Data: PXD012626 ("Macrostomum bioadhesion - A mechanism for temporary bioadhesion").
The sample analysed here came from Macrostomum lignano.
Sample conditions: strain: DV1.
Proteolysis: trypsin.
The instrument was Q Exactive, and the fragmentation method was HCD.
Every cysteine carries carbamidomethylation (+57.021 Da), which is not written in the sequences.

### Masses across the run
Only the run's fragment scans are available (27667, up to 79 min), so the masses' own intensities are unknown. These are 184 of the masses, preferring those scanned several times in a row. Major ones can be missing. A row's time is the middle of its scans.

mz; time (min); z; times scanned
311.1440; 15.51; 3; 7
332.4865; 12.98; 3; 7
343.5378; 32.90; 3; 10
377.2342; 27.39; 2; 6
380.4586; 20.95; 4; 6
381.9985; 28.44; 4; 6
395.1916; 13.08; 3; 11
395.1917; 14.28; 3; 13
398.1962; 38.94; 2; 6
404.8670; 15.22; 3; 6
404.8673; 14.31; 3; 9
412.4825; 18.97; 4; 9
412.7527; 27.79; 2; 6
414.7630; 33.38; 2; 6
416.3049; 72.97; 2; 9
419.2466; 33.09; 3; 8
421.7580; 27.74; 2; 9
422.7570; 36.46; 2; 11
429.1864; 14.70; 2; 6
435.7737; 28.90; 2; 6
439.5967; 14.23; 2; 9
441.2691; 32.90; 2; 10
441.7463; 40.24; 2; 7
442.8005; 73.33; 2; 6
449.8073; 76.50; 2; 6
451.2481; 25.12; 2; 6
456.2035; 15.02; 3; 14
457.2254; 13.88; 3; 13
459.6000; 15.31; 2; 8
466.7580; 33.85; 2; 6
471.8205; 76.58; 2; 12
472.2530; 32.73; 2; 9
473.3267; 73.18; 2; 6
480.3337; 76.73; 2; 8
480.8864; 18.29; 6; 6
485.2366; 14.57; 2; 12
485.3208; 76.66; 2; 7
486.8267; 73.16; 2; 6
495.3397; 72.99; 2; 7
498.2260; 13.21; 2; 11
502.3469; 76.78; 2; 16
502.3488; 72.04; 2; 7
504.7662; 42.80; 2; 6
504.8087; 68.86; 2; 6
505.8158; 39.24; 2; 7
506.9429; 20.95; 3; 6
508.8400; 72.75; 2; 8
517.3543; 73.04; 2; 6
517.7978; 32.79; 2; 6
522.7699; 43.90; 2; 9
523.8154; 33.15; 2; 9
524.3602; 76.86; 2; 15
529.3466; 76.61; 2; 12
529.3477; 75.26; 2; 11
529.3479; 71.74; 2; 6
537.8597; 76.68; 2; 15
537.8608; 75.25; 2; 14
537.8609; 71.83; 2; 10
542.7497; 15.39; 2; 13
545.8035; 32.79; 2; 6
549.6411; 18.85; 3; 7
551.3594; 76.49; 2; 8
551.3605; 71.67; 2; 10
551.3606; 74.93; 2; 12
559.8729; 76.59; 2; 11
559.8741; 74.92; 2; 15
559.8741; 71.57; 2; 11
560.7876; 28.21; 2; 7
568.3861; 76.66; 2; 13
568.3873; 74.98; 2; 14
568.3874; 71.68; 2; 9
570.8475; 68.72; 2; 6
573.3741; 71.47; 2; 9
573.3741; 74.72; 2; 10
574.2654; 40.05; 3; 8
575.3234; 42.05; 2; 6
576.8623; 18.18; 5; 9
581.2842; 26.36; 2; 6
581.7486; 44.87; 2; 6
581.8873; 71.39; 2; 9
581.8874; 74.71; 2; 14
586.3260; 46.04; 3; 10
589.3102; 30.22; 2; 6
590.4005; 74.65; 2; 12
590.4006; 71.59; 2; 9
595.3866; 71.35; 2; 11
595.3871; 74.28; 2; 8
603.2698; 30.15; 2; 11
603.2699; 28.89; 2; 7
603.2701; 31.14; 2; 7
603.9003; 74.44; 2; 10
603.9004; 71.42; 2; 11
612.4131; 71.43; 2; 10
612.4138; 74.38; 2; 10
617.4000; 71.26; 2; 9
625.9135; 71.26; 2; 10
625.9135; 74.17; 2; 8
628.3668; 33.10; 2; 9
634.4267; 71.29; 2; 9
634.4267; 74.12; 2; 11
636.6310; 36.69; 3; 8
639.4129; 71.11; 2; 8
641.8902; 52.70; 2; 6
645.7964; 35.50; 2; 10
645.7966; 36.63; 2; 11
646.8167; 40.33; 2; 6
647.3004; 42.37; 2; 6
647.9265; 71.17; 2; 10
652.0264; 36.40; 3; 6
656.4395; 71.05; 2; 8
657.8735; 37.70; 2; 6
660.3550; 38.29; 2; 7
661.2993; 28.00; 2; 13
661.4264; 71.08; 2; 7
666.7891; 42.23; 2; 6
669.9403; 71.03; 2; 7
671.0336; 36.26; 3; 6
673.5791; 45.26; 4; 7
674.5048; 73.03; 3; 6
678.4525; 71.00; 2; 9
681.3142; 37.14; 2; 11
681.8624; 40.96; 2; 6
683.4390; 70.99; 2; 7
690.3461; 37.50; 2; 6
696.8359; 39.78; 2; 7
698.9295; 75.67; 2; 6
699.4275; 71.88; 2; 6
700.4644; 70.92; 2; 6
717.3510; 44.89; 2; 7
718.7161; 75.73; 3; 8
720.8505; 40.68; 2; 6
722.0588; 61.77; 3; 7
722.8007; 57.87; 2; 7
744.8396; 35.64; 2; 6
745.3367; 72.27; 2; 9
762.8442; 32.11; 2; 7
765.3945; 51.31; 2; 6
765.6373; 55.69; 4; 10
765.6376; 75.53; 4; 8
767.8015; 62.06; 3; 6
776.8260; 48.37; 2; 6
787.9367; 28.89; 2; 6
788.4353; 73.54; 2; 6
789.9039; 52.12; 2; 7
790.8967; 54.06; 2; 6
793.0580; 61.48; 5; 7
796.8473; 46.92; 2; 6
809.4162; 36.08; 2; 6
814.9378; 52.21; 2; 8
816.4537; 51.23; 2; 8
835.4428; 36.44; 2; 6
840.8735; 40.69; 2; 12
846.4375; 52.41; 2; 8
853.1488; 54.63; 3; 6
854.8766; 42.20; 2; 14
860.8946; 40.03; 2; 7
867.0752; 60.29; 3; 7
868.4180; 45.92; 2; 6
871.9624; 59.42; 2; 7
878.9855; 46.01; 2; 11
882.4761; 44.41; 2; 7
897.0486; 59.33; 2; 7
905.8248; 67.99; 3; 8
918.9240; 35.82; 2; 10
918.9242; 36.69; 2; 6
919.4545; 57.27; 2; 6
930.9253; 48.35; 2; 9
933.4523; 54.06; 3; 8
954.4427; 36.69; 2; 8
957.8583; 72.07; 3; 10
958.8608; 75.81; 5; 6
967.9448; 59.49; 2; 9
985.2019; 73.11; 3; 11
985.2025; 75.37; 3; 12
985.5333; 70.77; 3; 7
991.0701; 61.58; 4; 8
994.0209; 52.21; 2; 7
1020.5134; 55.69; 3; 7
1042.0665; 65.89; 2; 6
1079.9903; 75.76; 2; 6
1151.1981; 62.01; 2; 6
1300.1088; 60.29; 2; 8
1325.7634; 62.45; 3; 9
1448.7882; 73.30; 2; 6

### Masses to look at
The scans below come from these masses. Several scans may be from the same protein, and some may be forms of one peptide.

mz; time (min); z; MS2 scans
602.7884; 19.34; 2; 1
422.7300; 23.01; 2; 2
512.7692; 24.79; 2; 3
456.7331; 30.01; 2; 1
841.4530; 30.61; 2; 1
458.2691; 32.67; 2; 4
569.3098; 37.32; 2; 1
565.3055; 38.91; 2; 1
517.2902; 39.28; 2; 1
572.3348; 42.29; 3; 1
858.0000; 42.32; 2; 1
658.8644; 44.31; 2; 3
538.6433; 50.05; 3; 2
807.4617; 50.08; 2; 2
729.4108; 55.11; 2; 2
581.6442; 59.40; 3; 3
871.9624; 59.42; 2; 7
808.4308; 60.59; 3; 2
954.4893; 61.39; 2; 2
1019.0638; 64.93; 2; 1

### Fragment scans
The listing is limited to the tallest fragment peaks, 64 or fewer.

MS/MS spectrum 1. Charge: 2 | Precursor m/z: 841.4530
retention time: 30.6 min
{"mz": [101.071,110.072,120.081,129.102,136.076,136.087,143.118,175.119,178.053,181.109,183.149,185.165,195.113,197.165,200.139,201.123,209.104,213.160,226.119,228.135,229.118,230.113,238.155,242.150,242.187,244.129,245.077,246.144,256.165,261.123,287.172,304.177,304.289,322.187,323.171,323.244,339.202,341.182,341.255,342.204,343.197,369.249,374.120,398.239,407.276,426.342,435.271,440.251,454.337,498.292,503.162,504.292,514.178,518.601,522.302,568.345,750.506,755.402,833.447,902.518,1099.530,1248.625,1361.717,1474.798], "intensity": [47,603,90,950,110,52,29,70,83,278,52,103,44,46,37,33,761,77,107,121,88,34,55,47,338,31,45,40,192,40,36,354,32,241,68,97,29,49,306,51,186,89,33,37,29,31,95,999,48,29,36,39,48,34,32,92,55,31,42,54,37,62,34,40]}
Peaks accounted for:
440.251 y4
242.187 b2
341.255 b3
343.197 y3
228.135 y2-H2O
323.244 b3-H2O
568.345 y5
229.118 y2-NH3
323.171 int. PPQ
342.204 int. VIE
454.337 b4
101.071 Q immonium
246.144 y2
1099.530 y10
503.162 int. EDEE
287.172 int. SAK
374.120 int. EDE
426.342 a4
Best hit: LKVIEDEESAKPPQV, 99%
Protein: VWFD domain-containing protein (BOX15_Mlig008746g5, A0A267G4B8)

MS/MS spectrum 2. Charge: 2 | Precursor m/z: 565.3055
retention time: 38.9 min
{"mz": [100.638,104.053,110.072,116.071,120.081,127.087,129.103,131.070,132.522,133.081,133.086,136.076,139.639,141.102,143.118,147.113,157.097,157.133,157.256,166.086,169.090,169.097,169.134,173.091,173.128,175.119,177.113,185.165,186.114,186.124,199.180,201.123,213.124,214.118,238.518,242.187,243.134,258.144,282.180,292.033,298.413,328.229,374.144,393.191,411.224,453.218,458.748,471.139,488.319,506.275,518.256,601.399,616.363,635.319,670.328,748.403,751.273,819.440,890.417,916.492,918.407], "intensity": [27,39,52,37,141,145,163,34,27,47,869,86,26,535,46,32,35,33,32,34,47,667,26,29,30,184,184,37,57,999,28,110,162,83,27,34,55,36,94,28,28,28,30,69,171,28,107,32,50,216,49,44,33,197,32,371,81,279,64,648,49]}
Peaks accounted for:
186.124 a2
169.097 int. PA
916.492 y8
141.102 int. PA-CO
748.403 y6
819.440 y7
506.275 y4
635.319 y5
175.119 y1
411.224 int. PALE
201.123 int. IS
458.748 y8++
282.180 int. PAL
214.118 b2
393.191 y3
243.134 int. LE
104.053 M immonium
173.128 int. IS-CO
Best hit: NVPALEISMR, 99%
Protein: VWFD domain-containing protein (BOX15_Mlig008746g5, A0A267G4B8)

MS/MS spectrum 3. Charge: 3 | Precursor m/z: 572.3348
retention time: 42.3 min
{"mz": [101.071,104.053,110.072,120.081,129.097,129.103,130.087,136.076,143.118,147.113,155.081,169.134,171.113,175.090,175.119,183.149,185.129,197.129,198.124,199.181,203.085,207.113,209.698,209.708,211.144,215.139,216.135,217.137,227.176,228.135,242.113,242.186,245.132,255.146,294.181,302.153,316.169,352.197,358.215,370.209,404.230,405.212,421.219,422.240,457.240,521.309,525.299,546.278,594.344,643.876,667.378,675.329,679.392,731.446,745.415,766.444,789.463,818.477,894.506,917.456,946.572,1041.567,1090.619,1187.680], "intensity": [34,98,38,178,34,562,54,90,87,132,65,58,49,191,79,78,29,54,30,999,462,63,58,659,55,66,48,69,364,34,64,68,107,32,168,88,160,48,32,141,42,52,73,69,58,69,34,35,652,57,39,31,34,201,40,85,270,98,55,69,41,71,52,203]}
Peaks accounted for:
199.181 a2
594.344 y11++
129.103 y1-H2O
203.085 int. MA
227.176 b2
1187.680 y11
731.446 y6
175.090 int. MA-CO
120.081 F immonium
294.181 y2
316.169 int. LMA
370.209 int. PGSK
147.113 y1
245.132 int. LM
104.053 M immonium
818.477 y7
302.153 int. MAV
143.118 int. AV-CO
183.149 int. PI-CO
521.309 y4
422.240 y3
217.137 int. LM-CO
155.081 int. PG
242.113 int. PGS
169.134 int. VP-CO
457.240 int. PGSKS
643.876 y12++
211.144 int. PI
130.087 y1-NH3
197.129 int. VP
1090.619 y10
405.212 y3-NH3
171.113 int. AV
216.135 int. SK
404.230 y3-H2O
946.572 y8
228.135 int. VQ
101.071 Q immonium
679.392 y13++
358.215 b3
198.124 int. SK-H2O
Best hit: LLMAVPGSKSPIVQFK, 99%
Protein: VWFD domain-containing protein (BOX15_Mlig008746g5, A0A267G4B8)

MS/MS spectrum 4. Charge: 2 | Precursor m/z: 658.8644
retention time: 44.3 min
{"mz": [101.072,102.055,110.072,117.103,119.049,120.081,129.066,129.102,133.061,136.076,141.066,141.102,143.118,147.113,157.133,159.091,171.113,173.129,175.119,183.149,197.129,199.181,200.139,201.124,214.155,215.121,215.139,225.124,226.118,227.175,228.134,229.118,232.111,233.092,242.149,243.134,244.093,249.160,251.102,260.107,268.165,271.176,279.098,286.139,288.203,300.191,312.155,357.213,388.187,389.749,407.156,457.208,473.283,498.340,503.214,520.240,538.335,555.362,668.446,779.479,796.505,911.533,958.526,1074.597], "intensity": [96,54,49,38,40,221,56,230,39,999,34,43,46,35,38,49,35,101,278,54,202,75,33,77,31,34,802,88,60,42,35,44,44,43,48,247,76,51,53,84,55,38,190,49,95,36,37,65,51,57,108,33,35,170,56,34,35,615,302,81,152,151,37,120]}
Peaks accounted for:
136.076 Y immonium
215.139 a2
555.362 y5
668.446 y6
175.119 y1
243.134 b2
279.098 int. YD
498.340 y4
796.505 y7
911.533 y8
1074.597 y9
407.156 int. YDQ
101.072 Q immonium
288.203 y2
225.124 b2-H2O
779.479 y7-NH3
244.093 int. DQ
199.181 int. II-CO
503.214 b4-H2O
268.165 int. LGP
102.055 a1
251.102 int. YD-CO
388.187 b3-H2O
242.149 int. QL
143.118 int. LG-CO
227.175 int. II
271.176 y2-NH3
171.113 int. LG
538.335 y5-NH3
520.240 int. LYDQ
214.155 int. QL-CO
Best hit: ELYDQLGPIIR, 99%
Protein: VWFD domain-containing protein (BOX15_Mlig008746g5, A0A267G4B8)

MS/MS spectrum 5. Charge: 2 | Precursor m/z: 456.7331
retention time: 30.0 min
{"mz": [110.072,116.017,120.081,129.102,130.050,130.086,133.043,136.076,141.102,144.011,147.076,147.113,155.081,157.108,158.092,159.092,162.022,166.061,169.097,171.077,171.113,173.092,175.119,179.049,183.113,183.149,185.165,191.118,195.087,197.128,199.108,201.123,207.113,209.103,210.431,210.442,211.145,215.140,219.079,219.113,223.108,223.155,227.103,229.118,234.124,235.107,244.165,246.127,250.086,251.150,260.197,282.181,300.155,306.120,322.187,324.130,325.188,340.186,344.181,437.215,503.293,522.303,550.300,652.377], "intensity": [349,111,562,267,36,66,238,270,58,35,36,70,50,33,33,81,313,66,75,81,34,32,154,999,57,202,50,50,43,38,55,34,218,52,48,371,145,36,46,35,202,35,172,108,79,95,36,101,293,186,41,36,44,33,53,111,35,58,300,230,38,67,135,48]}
Peaks accounted for:
179.049 y1
110.072 H immonium
250.086 y2
133.043 C(cam) immonium
437.215 b4
251.150 b2
550.300 b5
324.130 int. HAD
522.303 a5
322.187 b3
300.155 int. ADL
219.113 b4++
223.155 a2
Best hit: IHADLIAC, 99%
Protein: VWFD domain-containing protein (BOX15_Mlig008746g5, A0A267G4B8)

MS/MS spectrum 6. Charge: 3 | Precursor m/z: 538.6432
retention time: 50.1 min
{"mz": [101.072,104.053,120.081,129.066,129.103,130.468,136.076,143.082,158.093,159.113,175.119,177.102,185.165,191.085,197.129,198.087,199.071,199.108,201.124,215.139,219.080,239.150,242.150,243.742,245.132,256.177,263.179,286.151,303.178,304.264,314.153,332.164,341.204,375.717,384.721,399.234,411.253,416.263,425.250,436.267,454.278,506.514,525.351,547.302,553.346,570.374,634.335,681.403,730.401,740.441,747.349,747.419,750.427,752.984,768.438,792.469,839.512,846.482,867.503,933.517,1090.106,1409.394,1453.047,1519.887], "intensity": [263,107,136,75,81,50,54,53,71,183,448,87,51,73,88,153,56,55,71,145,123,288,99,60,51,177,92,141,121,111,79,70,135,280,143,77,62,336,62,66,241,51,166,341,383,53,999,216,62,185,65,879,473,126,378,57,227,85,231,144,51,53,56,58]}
Peaks accounted for:
634.335 y5
747.419 y6
750.427 b7-H2O
175.119 y1
553.346 b5
768.438 b7
547.302 y4
416.263 y3
239.150 b2-NH3
375.717 b7-H2O++
101.072 Q immonium
454.278 b4
867.503 b8
839.512 a8
681.403 b6
740.441 a7
256.177 b2
525.351 a5
933.517 y8
384.721 b7++
286.151 y2-NH3
120.081 b2-NH3++
341.204 b6++
219.080 int. SM
303.178 y2
104.053 M immonium
242.150 int. LQ
846.482 y7
314.153 int. LSM-H2O
399.234 y3-NH3
191.085 int. SM-CO
201.124 int. TV
158.093 y1-NH3
332.164 int. LSM
436.267 b4-H2O
730.401 y6-NH3
425.250 b8-H2O++
199.108 int. PT
245.132 int. ML
Best hit: VRPTVQSVLSMLQR, 99%
Protein: VWFD domain-containing protein (BOX15_Mlig008746g5, A0A267G4B8)

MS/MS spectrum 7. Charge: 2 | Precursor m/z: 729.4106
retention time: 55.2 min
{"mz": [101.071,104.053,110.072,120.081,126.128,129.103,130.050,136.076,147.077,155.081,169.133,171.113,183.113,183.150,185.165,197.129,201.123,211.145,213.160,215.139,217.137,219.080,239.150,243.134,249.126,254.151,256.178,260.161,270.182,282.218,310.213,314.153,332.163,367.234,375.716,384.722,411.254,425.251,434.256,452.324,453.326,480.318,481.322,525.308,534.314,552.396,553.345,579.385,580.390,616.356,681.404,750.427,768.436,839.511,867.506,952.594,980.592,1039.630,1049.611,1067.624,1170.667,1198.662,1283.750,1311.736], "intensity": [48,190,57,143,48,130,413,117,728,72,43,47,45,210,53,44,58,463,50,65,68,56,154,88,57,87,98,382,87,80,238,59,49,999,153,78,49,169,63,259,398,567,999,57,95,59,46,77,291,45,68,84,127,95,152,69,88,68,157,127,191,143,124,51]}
Against scan 6, this peptide measures about 156.10 Da lighter. The peaks in common include scan 6's b2, b5, b6, b7, b7++ and b8. Shifted by that mass: that scan's y2 to 147.077 (y1 here), y3 to 260.161 (y2 here).
Peaks accounted for:
147.077 y1
130.050 y1-NH3
260.161 y2
1170.667 a11
104.053 M immonium
425.251 b8-H2O++
1049.611 b10-H2O
239.150 b2-NH3
375.716 b7-H2O++
867.506 b8
1198.662 b11
1067.624 b10
768.436 b7
1283.750 a12
256.178 b2
534.314 b10++
839.511 a8
243.134 y2-NH3
980.592 b9
750.427 b7-H2O
384.722 b7++
952.594 a9
1039.630 a10
681.404 b6
434.256 b8++
314.153 int. LSM-H2O
525.308 b10-H2O++
1311.736 b12
332.163 int. LSM
101.071 Q immonium
553.345 b5
Best hit: VRPTVQSVLSMLQ, 99%
Protein: VWFD domain-containing protein (BOX15_Mlig008746g5, A0A267G4B8)

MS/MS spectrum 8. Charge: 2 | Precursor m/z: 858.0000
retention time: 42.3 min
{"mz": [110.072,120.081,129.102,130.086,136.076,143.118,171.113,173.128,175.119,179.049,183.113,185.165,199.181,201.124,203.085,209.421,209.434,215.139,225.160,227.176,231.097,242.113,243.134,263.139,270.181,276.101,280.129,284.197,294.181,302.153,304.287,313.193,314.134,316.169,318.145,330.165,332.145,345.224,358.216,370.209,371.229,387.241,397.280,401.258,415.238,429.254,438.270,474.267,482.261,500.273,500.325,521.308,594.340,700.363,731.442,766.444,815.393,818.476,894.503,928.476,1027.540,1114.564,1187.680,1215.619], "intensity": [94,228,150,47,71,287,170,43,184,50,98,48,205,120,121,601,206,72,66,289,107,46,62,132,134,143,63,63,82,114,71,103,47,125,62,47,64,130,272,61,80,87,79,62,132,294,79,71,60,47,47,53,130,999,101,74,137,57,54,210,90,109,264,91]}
Same neutral mass as scan 3, at another charge and at about the same time. The peaks in common include scan 3's b2, b3, y2, y4, y6, y7, y11 and y11++.
Peaks accounted for:
429.254 b4
227.176 b2
358.216 b3
1187.680 y11
120.081 F immonium
199.181 a2
129.102 y1-H2O
415.238 int. LMAV
594.340 y11++
316.169 int. LMA
302.153 int. MAV
731.442 y6
294.181 y2
438.270 int. PIVQ
401.258 a4
370.209 int. PGSK
818.476 y7
521.308 y4
130.086 y1-NH3
242.113 int. PGS
Best hit: LLMAVPGSKSPIVQFK, 99%
Protein: VWFD domain-containing protein (BOX15_Mlig008746g5, A0A267G4B8)

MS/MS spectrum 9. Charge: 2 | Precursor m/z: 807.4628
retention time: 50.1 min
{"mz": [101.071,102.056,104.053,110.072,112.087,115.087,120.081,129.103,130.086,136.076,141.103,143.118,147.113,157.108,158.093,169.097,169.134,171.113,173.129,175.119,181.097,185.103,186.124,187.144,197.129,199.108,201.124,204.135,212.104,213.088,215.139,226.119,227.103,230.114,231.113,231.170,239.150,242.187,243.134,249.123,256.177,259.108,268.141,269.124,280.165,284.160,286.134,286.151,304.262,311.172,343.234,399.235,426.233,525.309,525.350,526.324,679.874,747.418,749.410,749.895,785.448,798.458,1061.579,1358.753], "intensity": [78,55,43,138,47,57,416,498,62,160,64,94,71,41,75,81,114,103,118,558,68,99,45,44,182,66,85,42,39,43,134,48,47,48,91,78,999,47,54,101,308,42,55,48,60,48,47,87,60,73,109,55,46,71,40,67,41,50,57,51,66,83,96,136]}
Same neutral mass as scan 6, at another charge and at about the same time. The peaks in common include scan 6's b2, y1 and y6.
Peaks accounted for:
239.150 b2-NH3
175.119 y1
256.177 b2
1358.753 y12
1061.579 y9
286.151 y2-NH3
798.458 p-H2O++
101.071 Q immonium
158.093 y1-NH3
525.309 b10-H2O++
749.410 y13-NH3++
399.235 y3-NH3
747.418 y6
112.087 R-NH3 immonium
426.233 int. PTVQ
104.053 M immonium
157.108 y1-H2O
679.874 y12++
Best hit: VRPTVQSVLSMLQR, 90%
Protein: VWFD domain-containing protein (BOX15_Mlig008746g5, A0A267G4B8)

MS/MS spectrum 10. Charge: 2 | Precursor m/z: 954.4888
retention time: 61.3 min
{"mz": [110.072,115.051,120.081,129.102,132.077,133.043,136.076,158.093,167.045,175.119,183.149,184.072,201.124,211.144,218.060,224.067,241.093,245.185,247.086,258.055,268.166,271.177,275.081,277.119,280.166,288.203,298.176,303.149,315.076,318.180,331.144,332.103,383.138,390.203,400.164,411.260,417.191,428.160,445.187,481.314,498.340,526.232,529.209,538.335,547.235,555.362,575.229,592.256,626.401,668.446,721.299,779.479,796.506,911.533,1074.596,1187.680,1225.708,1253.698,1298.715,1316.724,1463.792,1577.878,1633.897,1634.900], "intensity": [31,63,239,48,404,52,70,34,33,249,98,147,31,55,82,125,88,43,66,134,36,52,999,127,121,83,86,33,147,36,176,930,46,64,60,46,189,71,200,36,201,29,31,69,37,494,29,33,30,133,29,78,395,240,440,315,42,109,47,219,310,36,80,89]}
Against scan 4, the neutral mass is about 591.25 Da heavier. The peaks in common include scan 4's y1, y2, y4, y5, y6, y7, y8 and y9.
Peaks accounted for:
275.081 b2
332.103 b3
555.362 y5
1074.596 y9
796.506 y7
1187.680 y10
1463.792 y12
175.119 y1
911.533 y8
120.081 F immonium
1316.724 y11
498.340 y4
445.187 b4
417.191 a4
331.144 int. CGL
315.076 b3-NH3
258.055 b2-NH3
668.446 y6
277.119 int. FE
183.149 int. PI-CO
1634.900 y14 iso1
288.203 y2
218.060 int. CG
1633.897 y14
779.479 y7-NH3
428.160 b4-NH3
136.076 Y immonium
538.335 y5-NH3
247.086 a2
390.203 int. LFE
211.144 int. PI
271.177 y2-NH3
133.043 C(cam) immonium
1298.715 y11-H2O
481.314 y4-NH3
318.180 int. GLF
268.166 int. LGP
158.093 y1-NH3
592.256 b5
721.299 b6
575.229 b5-NH3
Best hit: NCGLFELYDQLGPIIR, 99%
Protein: VWFD domain-containing protein (BOX15_Mlig008746g5, A0A267G4B8)

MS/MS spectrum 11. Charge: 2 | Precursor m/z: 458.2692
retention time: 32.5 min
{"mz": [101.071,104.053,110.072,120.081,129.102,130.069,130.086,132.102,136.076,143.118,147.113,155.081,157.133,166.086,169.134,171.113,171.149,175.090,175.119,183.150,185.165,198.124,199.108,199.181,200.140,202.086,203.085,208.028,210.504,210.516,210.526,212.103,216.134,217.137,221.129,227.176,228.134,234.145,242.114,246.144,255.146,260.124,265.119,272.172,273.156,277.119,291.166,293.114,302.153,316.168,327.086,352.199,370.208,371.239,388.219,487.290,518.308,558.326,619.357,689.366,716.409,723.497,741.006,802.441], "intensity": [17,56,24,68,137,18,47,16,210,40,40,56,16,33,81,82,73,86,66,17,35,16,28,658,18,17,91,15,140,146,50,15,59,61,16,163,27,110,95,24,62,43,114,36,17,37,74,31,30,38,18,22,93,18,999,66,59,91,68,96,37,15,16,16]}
Relative to scan 3, this peptide measures about 799.46 Da lighter. Shared peaks include that scan's b2 and y1. Shifted by that mass: scan 3's y10 to 291.166 (y3 here), y11 to 388.219 (y4 here).
Peaks accounted for:
388.219 y4
199.181 a2
227.176 b2
129.102 y1-H2O
234.145 y2
689.366 y7
242.114 int. PGS
370.208 y4-H2O
203.085 int. MA
558.326 y6
175.090 int. MA-CO
171.113 int. AV
291.166 y3
487.290 y5
216.134 y2-H2O
155.081 int. PG
104.053 M immonium
130.086 y1-NH3
147.113 y1
143.118 int. AV-CO
316.168 int. LMA
302.153 int. MAV
273.156 y3-H2O
Best hit: LLMAVPGSK, 99%
Protein: VWFD domain-containing protein (BOX15_Mlig008746g5, A0A267G4B8)

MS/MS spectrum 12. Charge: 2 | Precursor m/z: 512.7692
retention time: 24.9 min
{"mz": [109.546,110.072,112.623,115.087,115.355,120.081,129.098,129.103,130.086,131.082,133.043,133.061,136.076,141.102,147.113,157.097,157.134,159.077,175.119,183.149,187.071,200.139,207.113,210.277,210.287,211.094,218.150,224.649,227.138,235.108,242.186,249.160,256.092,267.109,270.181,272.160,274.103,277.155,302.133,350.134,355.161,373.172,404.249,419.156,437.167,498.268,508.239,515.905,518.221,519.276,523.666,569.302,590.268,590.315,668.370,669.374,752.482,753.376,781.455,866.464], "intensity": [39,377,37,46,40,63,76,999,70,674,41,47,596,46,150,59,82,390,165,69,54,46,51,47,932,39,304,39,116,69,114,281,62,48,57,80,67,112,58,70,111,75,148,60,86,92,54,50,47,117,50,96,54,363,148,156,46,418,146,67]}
Peaks accounted for:
129.103 y1-H2O
131.082 a2
136.076 Y immonium
753.376 y7
159.077 b2
590.315 y6
218.150 y2
147.113 y1
404.249 y4
519.276 y5
437.167 int. YADS
272.160 b3
373.172 int. ADSV
130.086 y1-NH3
350.134 int. YAD
866.464 y8
274.103 int. ADS
256.092 int. ADS-H2O
302.133 int. DSV
200.139 y2-H2O
Best hit: SALYADSVAK, 99%
Protein: VWFD domain-containing protein (BOX15_Mlig008746g5, A0A267G4B8)
Another precursor seems to contribute: IKIVAPPER (2+, m/z 511.82): y1 175.119, b2 242.186, y4 498.268, y5 569.302, y6 668.370, y7 781.455

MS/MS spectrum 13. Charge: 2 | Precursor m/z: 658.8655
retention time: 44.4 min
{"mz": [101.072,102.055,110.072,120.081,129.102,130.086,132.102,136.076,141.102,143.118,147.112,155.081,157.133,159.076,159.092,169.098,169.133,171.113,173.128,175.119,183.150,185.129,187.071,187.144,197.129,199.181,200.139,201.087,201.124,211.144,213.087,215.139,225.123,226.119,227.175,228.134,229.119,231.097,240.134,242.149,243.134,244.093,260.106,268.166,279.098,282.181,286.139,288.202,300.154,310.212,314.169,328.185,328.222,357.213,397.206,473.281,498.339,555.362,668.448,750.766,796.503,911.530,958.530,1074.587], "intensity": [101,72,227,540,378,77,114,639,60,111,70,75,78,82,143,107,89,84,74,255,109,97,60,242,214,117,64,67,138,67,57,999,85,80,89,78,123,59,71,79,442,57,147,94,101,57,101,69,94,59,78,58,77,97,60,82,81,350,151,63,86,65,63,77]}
The same precursor as scan 4 and at about the same time. The peaks in common include that scan's y1, y2, y4, y5, y6, y7, y8 and y9.
Peaks accounted for:
215.139 a2
136.076 Y immonium
243.134 b2
555.362 y5
175.119 y1
668.448 y6
101.072 Q immonium
268.166 int. LGP
796.503 y7
225.123 b2-H2O
498.339 y4
1074.587 y9
102.055 a1
288.202 y2
911.530 y8
Best hit: ELYDQLGPIIR, 99%
Protein: VWFD domain-containing protein (BOX15_Mlig008746g5, A0A267G4B8)

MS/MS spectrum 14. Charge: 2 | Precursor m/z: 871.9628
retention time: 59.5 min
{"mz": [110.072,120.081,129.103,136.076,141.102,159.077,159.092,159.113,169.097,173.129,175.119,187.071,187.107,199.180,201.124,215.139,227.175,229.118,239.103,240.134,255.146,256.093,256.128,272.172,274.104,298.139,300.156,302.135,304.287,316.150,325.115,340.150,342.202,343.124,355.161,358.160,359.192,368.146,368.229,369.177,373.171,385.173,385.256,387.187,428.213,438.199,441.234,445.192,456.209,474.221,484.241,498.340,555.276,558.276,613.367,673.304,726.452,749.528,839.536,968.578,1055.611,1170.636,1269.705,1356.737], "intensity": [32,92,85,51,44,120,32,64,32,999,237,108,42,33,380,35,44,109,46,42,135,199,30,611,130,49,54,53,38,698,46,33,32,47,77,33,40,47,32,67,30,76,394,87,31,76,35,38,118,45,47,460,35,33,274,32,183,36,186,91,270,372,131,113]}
Peaks accounted for:
173.129 a2
316.150 b3
272.172 y2
498.340 y4
385.256 y3
201.124 b2
1170.636 y10
613.367 y5
1055.611 y9
175.119 y1
256.093 int. DAS-H2O
839.536 y7
726.452 y6
255.146 y2-NH3
1269.705 y11
274.104 int. DAS
159.077 int. AS
456.209 b5-H2O
1356.737 y12
229.118 int. LD
187.071 int. DA
968.578 y8
387.187 b4
369.177 b4-H2O
159.113 int. SV-CO
300.156 int. LDA
302.135 int. SVD
298.139 b3-H2O
474.221 b5
227.175 int. LL
187.107 int. SV
359.192 a4
445.192 int. DSEL
555.276 b6-H2O
199.180 int. LL-CO
342.202 int. LLD
368.229 y3-NH3
169.097 int. SV-H2O
373.171 int. DASV
Best hit: SLDASVDSELLDILPR, 99%
Protein: VWFD domain-containing protein (BOX15_Mlig008746g5, A0A267G4B8)

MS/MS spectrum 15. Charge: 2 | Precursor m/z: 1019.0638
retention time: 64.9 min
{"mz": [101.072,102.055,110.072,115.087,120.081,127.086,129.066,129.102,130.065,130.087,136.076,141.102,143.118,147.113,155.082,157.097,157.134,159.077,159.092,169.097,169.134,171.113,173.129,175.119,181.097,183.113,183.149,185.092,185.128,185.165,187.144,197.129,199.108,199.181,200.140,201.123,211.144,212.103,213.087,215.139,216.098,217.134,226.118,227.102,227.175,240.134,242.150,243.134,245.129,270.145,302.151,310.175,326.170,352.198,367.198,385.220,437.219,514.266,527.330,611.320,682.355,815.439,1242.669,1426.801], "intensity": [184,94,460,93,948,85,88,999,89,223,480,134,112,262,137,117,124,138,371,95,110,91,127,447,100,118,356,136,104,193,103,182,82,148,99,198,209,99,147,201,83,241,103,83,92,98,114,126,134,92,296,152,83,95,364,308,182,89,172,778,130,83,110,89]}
Peaks accounted for:
129.102 y1-H2O
120.081 F immonium
611.320 y5
136.076 Y immonium
367.198 y3
385.220 b3
302.151 int. PFG
147.113 y1
130.087 y1-NH3
310.175 y2
682.355 y6
1242.669 b11
514.266 y4
1426.801 b13
815.439 b7
Best hit: RLDFSPVLSNLLAPFGYK, 99%
Protein: VWFD domain-containing protein (BOX15_Mlig008746g5, A0A267G4B8)

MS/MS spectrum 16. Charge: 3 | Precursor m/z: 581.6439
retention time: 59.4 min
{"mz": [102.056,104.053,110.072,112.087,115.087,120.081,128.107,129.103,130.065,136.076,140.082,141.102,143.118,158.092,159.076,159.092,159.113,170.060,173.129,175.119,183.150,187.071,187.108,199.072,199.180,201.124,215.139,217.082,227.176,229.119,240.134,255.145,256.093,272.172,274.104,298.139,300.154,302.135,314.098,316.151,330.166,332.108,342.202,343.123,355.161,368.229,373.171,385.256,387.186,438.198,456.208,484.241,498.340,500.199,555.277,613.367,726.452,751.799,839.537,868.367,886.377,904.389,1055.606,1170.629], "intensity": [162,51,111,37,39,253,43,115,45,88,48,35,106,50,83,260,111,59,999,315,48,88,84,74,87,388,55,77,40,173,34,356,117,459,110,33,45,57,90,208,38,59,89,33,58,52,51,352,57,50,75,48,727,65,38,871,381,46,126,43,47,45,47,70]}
Same neutral mass as scan 14, at another charge and at about the same time. Recurring here: that scan's y2, y3, y4, y5, y6, y7, y9 and y10.
Peaks accounted for:
173.129 a2
613.367 y5
498.340 y4
272.172 y2
201.124 b2
726.452 y6
255.145 y2-NH3
385.256 y3
175.119 y1
316.151 b3
229.119 int. LD
102.056 E immonium
839.537 y7
256.093 int. DAS-H2O
159.113 int. SV-CO
274.104 int. DAS
314.098 int. DSE-H2O
342.202 int. LLD
187.071 int. DA
199.180 int. LL-CO
187.108 int. SV
159.076 int. AS
217.082 int. SE
456.208 b5-H2O
199.072 int. SE-H2O
1170.629 y10
332.108 int. DSE
302.135 int. SVD
387.186 b4
368.229 y3-NH3
373.171 int. DASV
158.092 y1-NH3
886.377 b9-H2O
1055.606 y9
904.389 b9
300.154 int. LDA
227.176 int. LL
330.166 int. SEL
555.277 b6-H2O
112.087 R-NH3 immonium
298.139 b3-H2O
Best hit: SLDASVDSELLDILPR, 99%
Protein: VWFD domain-containing protein (BOX15_Mlig008746g5, A0A267G4B8)

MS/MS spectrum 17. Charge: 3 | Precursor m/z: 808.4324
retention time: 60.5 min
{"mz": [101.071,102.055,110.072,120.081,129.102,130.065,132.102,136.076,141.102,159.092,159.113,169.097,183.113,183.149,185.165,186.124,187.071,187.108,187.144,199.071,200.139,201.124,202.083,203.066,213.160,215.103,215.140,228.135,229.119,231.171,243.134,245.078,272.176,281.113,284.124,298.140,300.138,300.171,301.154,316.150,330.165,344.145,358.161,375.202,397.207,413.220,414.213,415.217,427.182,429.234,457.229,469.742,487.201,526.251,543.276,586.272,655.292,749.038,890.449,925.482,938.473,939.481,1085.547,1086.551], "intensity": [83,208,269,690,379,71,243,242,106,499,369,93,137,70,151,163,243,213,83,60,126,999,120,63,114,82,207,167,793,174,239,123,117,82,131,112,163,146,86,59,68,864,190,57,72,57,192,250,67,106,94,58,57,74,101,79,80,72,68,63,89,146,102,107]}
Peaks accounted for:
102.055 E immonium
414.213 y7-NH3++
185.165 a2
213.160 b2
429.234 a4
457.229 b4
101.071 Q immonium
586.272 b5
Best hit: VIEDEESAKPPQVRLEVDNVR selected as M+1, 30%
Protein: VWFD domain-containing protein (BOX15_Mlig008746g5, A0A267G4B8), if the peptide is right

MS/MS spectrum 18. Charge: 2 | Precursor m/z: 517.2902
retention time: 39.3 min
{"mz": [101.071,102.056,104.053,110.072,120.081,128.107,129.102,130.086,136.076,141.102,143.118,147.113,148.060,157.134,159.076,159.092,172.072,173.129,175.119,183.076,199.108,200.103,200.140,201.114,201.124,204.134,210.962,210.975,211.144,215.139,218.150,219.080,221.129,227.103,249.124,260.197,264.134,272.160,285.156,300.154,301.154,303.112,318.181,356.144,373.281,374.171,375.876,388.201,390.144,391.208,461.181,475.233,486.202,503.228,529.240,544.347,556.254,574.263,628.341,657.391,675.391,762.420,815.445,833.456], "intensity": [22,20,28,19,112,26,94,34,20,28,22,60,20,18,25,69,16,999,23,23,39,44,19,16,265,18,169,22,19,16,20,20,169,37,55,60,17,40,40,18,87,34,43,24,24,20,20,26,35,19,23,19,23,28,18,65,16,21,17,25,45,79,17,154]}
Peaks accounted for:
173.129 a2
201.124 b2
833.456 y8
129.102 y1-H2O
762.420 y7
544.347 y5
147.113 y1
260.197 y2
675.391 y6
272.160 b3
285.156 int. GNI
390.144 int. SMGN
303.112 int. MGN
130.086 y1-NH3
104.053 M immonium
159.076 int. AS
373.281 y3
219.080 int. SM
529.240 b6-H2O
815.445 y8-H2O
172.072 int. GN
Best hit: SLASMGNILK, 99%
Protein: VWFD domain-containing protein (BOX15_Mlig008746g5, A0A267G4B8)

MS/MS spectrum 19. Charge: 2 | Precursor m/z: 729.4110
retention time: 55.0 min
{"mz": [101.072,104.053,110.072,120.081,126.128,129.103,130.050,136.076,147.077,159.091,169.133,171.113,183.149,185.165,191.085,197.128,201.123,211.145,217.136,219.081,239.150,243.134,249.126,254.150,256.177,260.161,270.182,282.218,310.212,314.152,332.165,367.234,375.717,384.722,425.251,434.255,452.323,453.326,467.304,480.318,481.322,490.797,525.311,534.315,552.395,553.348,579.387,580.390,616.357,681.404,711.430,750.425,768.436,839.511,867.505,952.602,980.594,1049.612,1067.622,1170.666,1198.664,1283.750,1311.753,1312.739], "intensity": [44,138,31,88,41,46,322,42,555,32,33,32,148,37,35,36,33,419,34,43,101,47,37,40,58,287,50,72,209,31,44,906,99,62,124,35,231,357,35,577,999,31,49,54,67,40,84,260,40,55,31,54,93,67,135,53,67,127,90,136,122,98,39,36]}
The same precursor as scan 7 and at about the same time. The peaks in common include scan 7's b8++, b9, b10, b10++, b11, b12, y1 and y2.
Peaks accounted for:
147.077 y1
130.050 y1-NH3
260.161 y2
104.053 M immonium
1170.666 a11
867.505 b8
1049.612 b10-H2O
425.251 b8-H2O++
1198.664 b11
239.150 b2-NH3
375.717 b7-H2O++
1283.750 a12
768.436 b7
1067.622 b10
839.511 a8
980.594 b9
384.722 b7++
256.177 b2
681.404 b6
534.315 b10++
750.425 b7-H2O
525.311 b10-H2O++
243.134 y2-NH3
101.072 Q immonium
332.165 int. LSM
553.348 b5
1311.753 b12
434.255 b8++
314.152 int. LSM-H2O
490.797 b9++
Best hit: VRPTVQSVLSMLQ, 99%
Protein: VWFD domain-containing protein (BOX15_Mlig008746g5, A0A267G4B8)

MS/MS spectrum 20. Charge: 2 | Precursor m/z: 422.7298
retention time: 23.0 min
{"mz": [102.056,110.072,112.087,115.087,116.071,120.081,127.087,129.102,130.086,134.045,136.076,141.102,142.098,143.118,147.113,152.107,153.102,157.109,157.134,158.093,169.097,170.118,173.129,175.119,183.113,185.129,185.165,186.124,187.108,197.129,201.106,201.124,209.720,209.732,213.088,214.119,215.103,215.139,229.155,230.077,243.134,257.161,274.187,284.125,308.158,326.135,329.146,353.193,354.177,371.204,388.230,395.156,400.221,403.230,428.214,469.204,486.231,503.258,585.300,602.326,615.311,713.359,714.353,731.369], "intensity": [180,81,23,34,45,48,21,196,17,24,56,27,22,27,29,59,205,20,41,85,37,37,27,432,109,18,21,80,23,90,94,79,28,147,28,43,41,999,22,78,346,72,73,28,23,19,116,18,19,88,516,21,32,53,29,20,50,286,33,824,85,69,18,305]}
Peaks accounted for:
215.139 a2
602.326 y5
388.230 y3
175.119 y1
243.134 b2
731.369 y6
503.258 y4
102.056 E immonium
329.146 int. VDN
371.204 y3-NH3
158.093 y1-NH3
186.124 int. NV-CO
230.077 int. DN
274.187 y2
257.161 y2-NH3
713.359 y6-H2O
486.231 y4-NH3
214.119 int. NV
215.103 int. VD
585.300 y5-NH3
428.214 int. VDNV
187.108 int. VD-CO
112.087 R-NH3 immonium
157.109 y1-H2O
Best hit: LEVDNVR, 98%
Protein: VWFD domain-containing protein (BOX15_Mlig008746g5, A0A267G4B8)

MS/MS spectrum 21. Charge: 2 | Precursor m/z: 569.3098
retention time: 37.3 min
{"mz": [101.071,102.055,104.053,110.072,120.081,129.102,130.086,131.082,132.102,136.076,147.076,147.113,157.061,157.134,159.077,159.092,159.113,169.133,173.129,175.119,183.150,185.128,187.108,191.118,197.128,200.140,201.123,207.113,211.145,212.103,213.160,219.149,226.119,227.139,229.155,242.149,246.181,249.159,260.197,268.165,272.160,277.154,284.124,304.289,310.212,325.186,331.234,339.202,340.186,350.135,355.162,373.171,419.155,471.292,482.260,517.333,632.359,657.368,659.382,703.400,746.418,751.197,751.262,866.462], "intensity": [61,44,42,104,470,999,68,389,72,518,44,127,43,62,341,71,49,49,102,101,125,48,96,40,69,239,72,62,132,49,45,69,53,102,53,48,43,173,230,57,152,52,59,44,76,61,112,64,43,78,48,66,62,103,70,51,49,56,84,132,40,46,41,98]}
Relative to scan 12, the neutral mass is about 113.08 Da heavier. Recurring here: scan 12's b2 and b3. Moved by the same mass: scan 12's y1 to 260.197 (y2 here), y2 to 331.234 (y3 here), y4 to 517.333 (y5 here), y5 to 632.359 (y6 here), y6 to 703.400 (y7 here).
Peaks accounted for:
136.076 Y immonium
131.082 a2
159.077 b2
260.197 y2
272.160 b3
703.400 y7
331.234 y3
866.462 y8
350.135 int. YAD
132.102 y1
373.171 int. ADSV
517.333 y5
632.359 y6
Best hit: SALYADSVAKL, 99%
Protein: VWFD domain-containing protein (BOX15_Mlig008746g5, A0A267G4B8)

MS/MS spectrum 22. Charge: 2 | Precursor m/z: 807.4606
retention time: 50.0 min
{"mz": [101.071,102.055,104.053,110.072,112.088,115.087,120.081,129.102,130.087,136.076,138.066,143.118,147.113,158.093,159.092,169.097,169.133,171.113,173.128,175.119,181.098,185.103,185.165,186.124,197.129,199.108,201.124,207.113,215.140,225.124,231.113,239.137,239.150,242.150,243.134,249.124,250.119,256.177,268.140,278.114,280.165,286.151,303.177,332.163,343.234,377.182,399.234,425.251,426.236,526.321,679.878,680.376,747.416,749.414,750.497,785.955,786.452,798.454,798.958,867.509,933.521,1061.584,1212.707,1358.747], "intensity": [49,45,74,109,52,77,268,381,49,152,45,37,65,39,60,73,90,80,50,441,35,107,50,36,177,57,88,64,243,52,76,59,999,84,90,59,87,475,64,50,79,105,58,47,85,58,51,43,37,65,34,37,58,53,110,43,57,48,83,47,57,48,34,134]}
Same neutral mass as scan 6, in a different charge state and at about the same time. Recurring here: that scan's b2, b8, y1, y2, y6 and y8.
Peaks accounted for:
239.150 b2-NH3
256.177 b2
175.119 y1
1358.747 y12
286.151 y2-NH3
201.124 int. TV
242.150 int. LQ
798.958 p-H2O++ iso1
171.113 int. PT-CO
104.053 M immonium
747.416 y6
303.177 y2
933.521 y8
199.108 int. PT
749.414 y13-NH3++
112.088 R-NH3 immonium
399.234 y3-NH3
173.128 int. TV-CO
101.071 Q immonium
1061.584 y9
798.454 p-H2O++
332.163 int. LSM
867.509 b8
425.251 b8-H2O++
158.093 y1-NH3
680.376 y12++ iso1
426.236 int. PTVQ
181.098 int. PT-H2O
679.878 y12++
Best hit: VRPTVQSVLSMLQR, 90%
Protein: VWFD domain-containing protein (BOX15_Mlig008746g5, A0A267G4B8)

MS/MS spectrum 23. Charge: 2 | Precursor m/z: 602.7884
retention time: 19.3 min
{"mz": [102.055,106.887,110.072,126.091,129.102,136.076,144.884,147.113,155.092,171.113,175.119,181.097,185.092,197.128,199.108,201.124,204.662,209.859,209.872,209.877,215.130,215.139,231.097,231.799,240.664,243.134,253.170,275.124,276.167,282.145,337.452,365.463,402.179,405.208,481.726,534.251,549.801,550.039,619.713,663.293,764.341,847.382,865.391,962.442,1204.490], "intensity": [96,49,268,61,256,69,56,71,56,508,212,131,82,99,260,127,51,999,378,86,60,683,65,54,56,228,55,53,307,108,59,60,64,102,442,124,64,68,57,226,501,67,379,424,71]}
Peaks accounted for:
215.139 a2
171.113 int. PT-CO
764.341 y6
481.726 y8++
962.442 y8
865.391 y7
276.167 y2
199.108 int. PT
243.134 b2
663.293 y5
175.119 y1
181.097 int. PT-H2O
534.251 y4
405.208 y3
102.055 E immonium
847.382 y7-H2O
231.097 int. TE
Best hit: LEPTTEEETR, 99%
Protein: VWFD domain-containing protein (BOX15_Mlig008746g5, A0A267G4B8)

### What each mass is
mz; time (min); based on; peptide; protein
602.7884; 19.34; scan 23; LEPTTEEETR; VWFD domain-containing protein (A0A267G4B8)
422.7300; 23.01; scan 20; LEVDNVR; VWFD domain-containing protein (A0A267G4B8)
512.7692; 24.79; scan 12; SALYADSVAK; VWFD domain-containing protein (A0A267G4B8)
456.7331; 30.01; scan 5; IHADLIAC; VWFD domain-containing protein (A0A267G4B8)
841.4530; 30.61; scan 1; LKVIEDEESAKPPQV; VWFD domain-containing protein (A0A267G4B8)
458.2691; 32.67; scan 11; LLMAVPGSK; VWFD domain-containing protein (A0A267G4B8)
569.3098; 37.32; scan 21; SALYADSVAKL; VWFD domain-containing protein (A0A267G4B8)
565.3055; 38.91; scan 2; NVPALEISMR; VWFD domain-containing protein (A0A267G4B8)
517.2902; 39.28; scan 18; SLASMGNILK; VWFD domain-containing protein (A0A267G4B8)
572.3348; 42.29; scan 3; LLMAVPGSKSPIVQFK; VWFD domain-containing protein (A0A267G4B8)
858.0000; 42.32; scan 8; LLMAVPGSKSPIVQFK; VWFD domain-containing protein (A0A267G4B8)
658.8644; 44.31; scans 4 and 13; ELYDQLGPIIR; VWFD domain-containing protein (A0A267G4B8)
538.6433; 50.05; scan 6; VRPTVQSVLSMLQR; VWFD domain-containing protein (A0A267G4B8)
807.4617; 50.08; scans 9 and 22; VRPTVQSVLSMLQR; VWFD domain-containing protein (A0A267G4B8)
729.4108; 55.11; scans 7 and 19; VRPTVQSVLSMLQ; VWFD domain-containing protein (A0A267G4B8)
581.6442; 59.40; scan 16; SLDASVDSELLDILPR; VWFD domain-containing protein (A0A267G4B8)
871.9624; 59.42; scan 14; SLDASVDSELLDILPR; VWFD domain-containing protein (A0A267G4B8)
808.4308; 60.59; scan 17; VIEDEESAKPPQVRLEVDNVR selected as M+1 (only a guess); VWFD domain-containing protein (A0A267G4B8), if the peptide is right
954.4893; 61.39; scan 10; NCGLFELYDQLGPIIR; VWFD domain-containing protein (A0A267G4B8)
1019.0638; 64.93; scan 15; RLDFSPVLSNLLAPFGYK; VWFD domain-containing protein (A0A267G4B8)

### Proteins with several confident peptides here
- Scans 1, 2, 3, 4, 5, 6, 7, 8, 9, 10, 11, 12, 13, 14, 15, 16, 18, 19, 20, 21, 22 and 23: 16 peptides of VWFD domain-containing protein (BOX15_Mlig008746g5, A0A267G4B8). These scans cover residues 637-652, 713-720, 786-799, 854-863, 879-889, 896-911, 959-968, 1072-1087, 1123-1140, 1171-1180, 1189-1203 and 1205-1211 of its 2152 residues. Scan 17 may belong here too.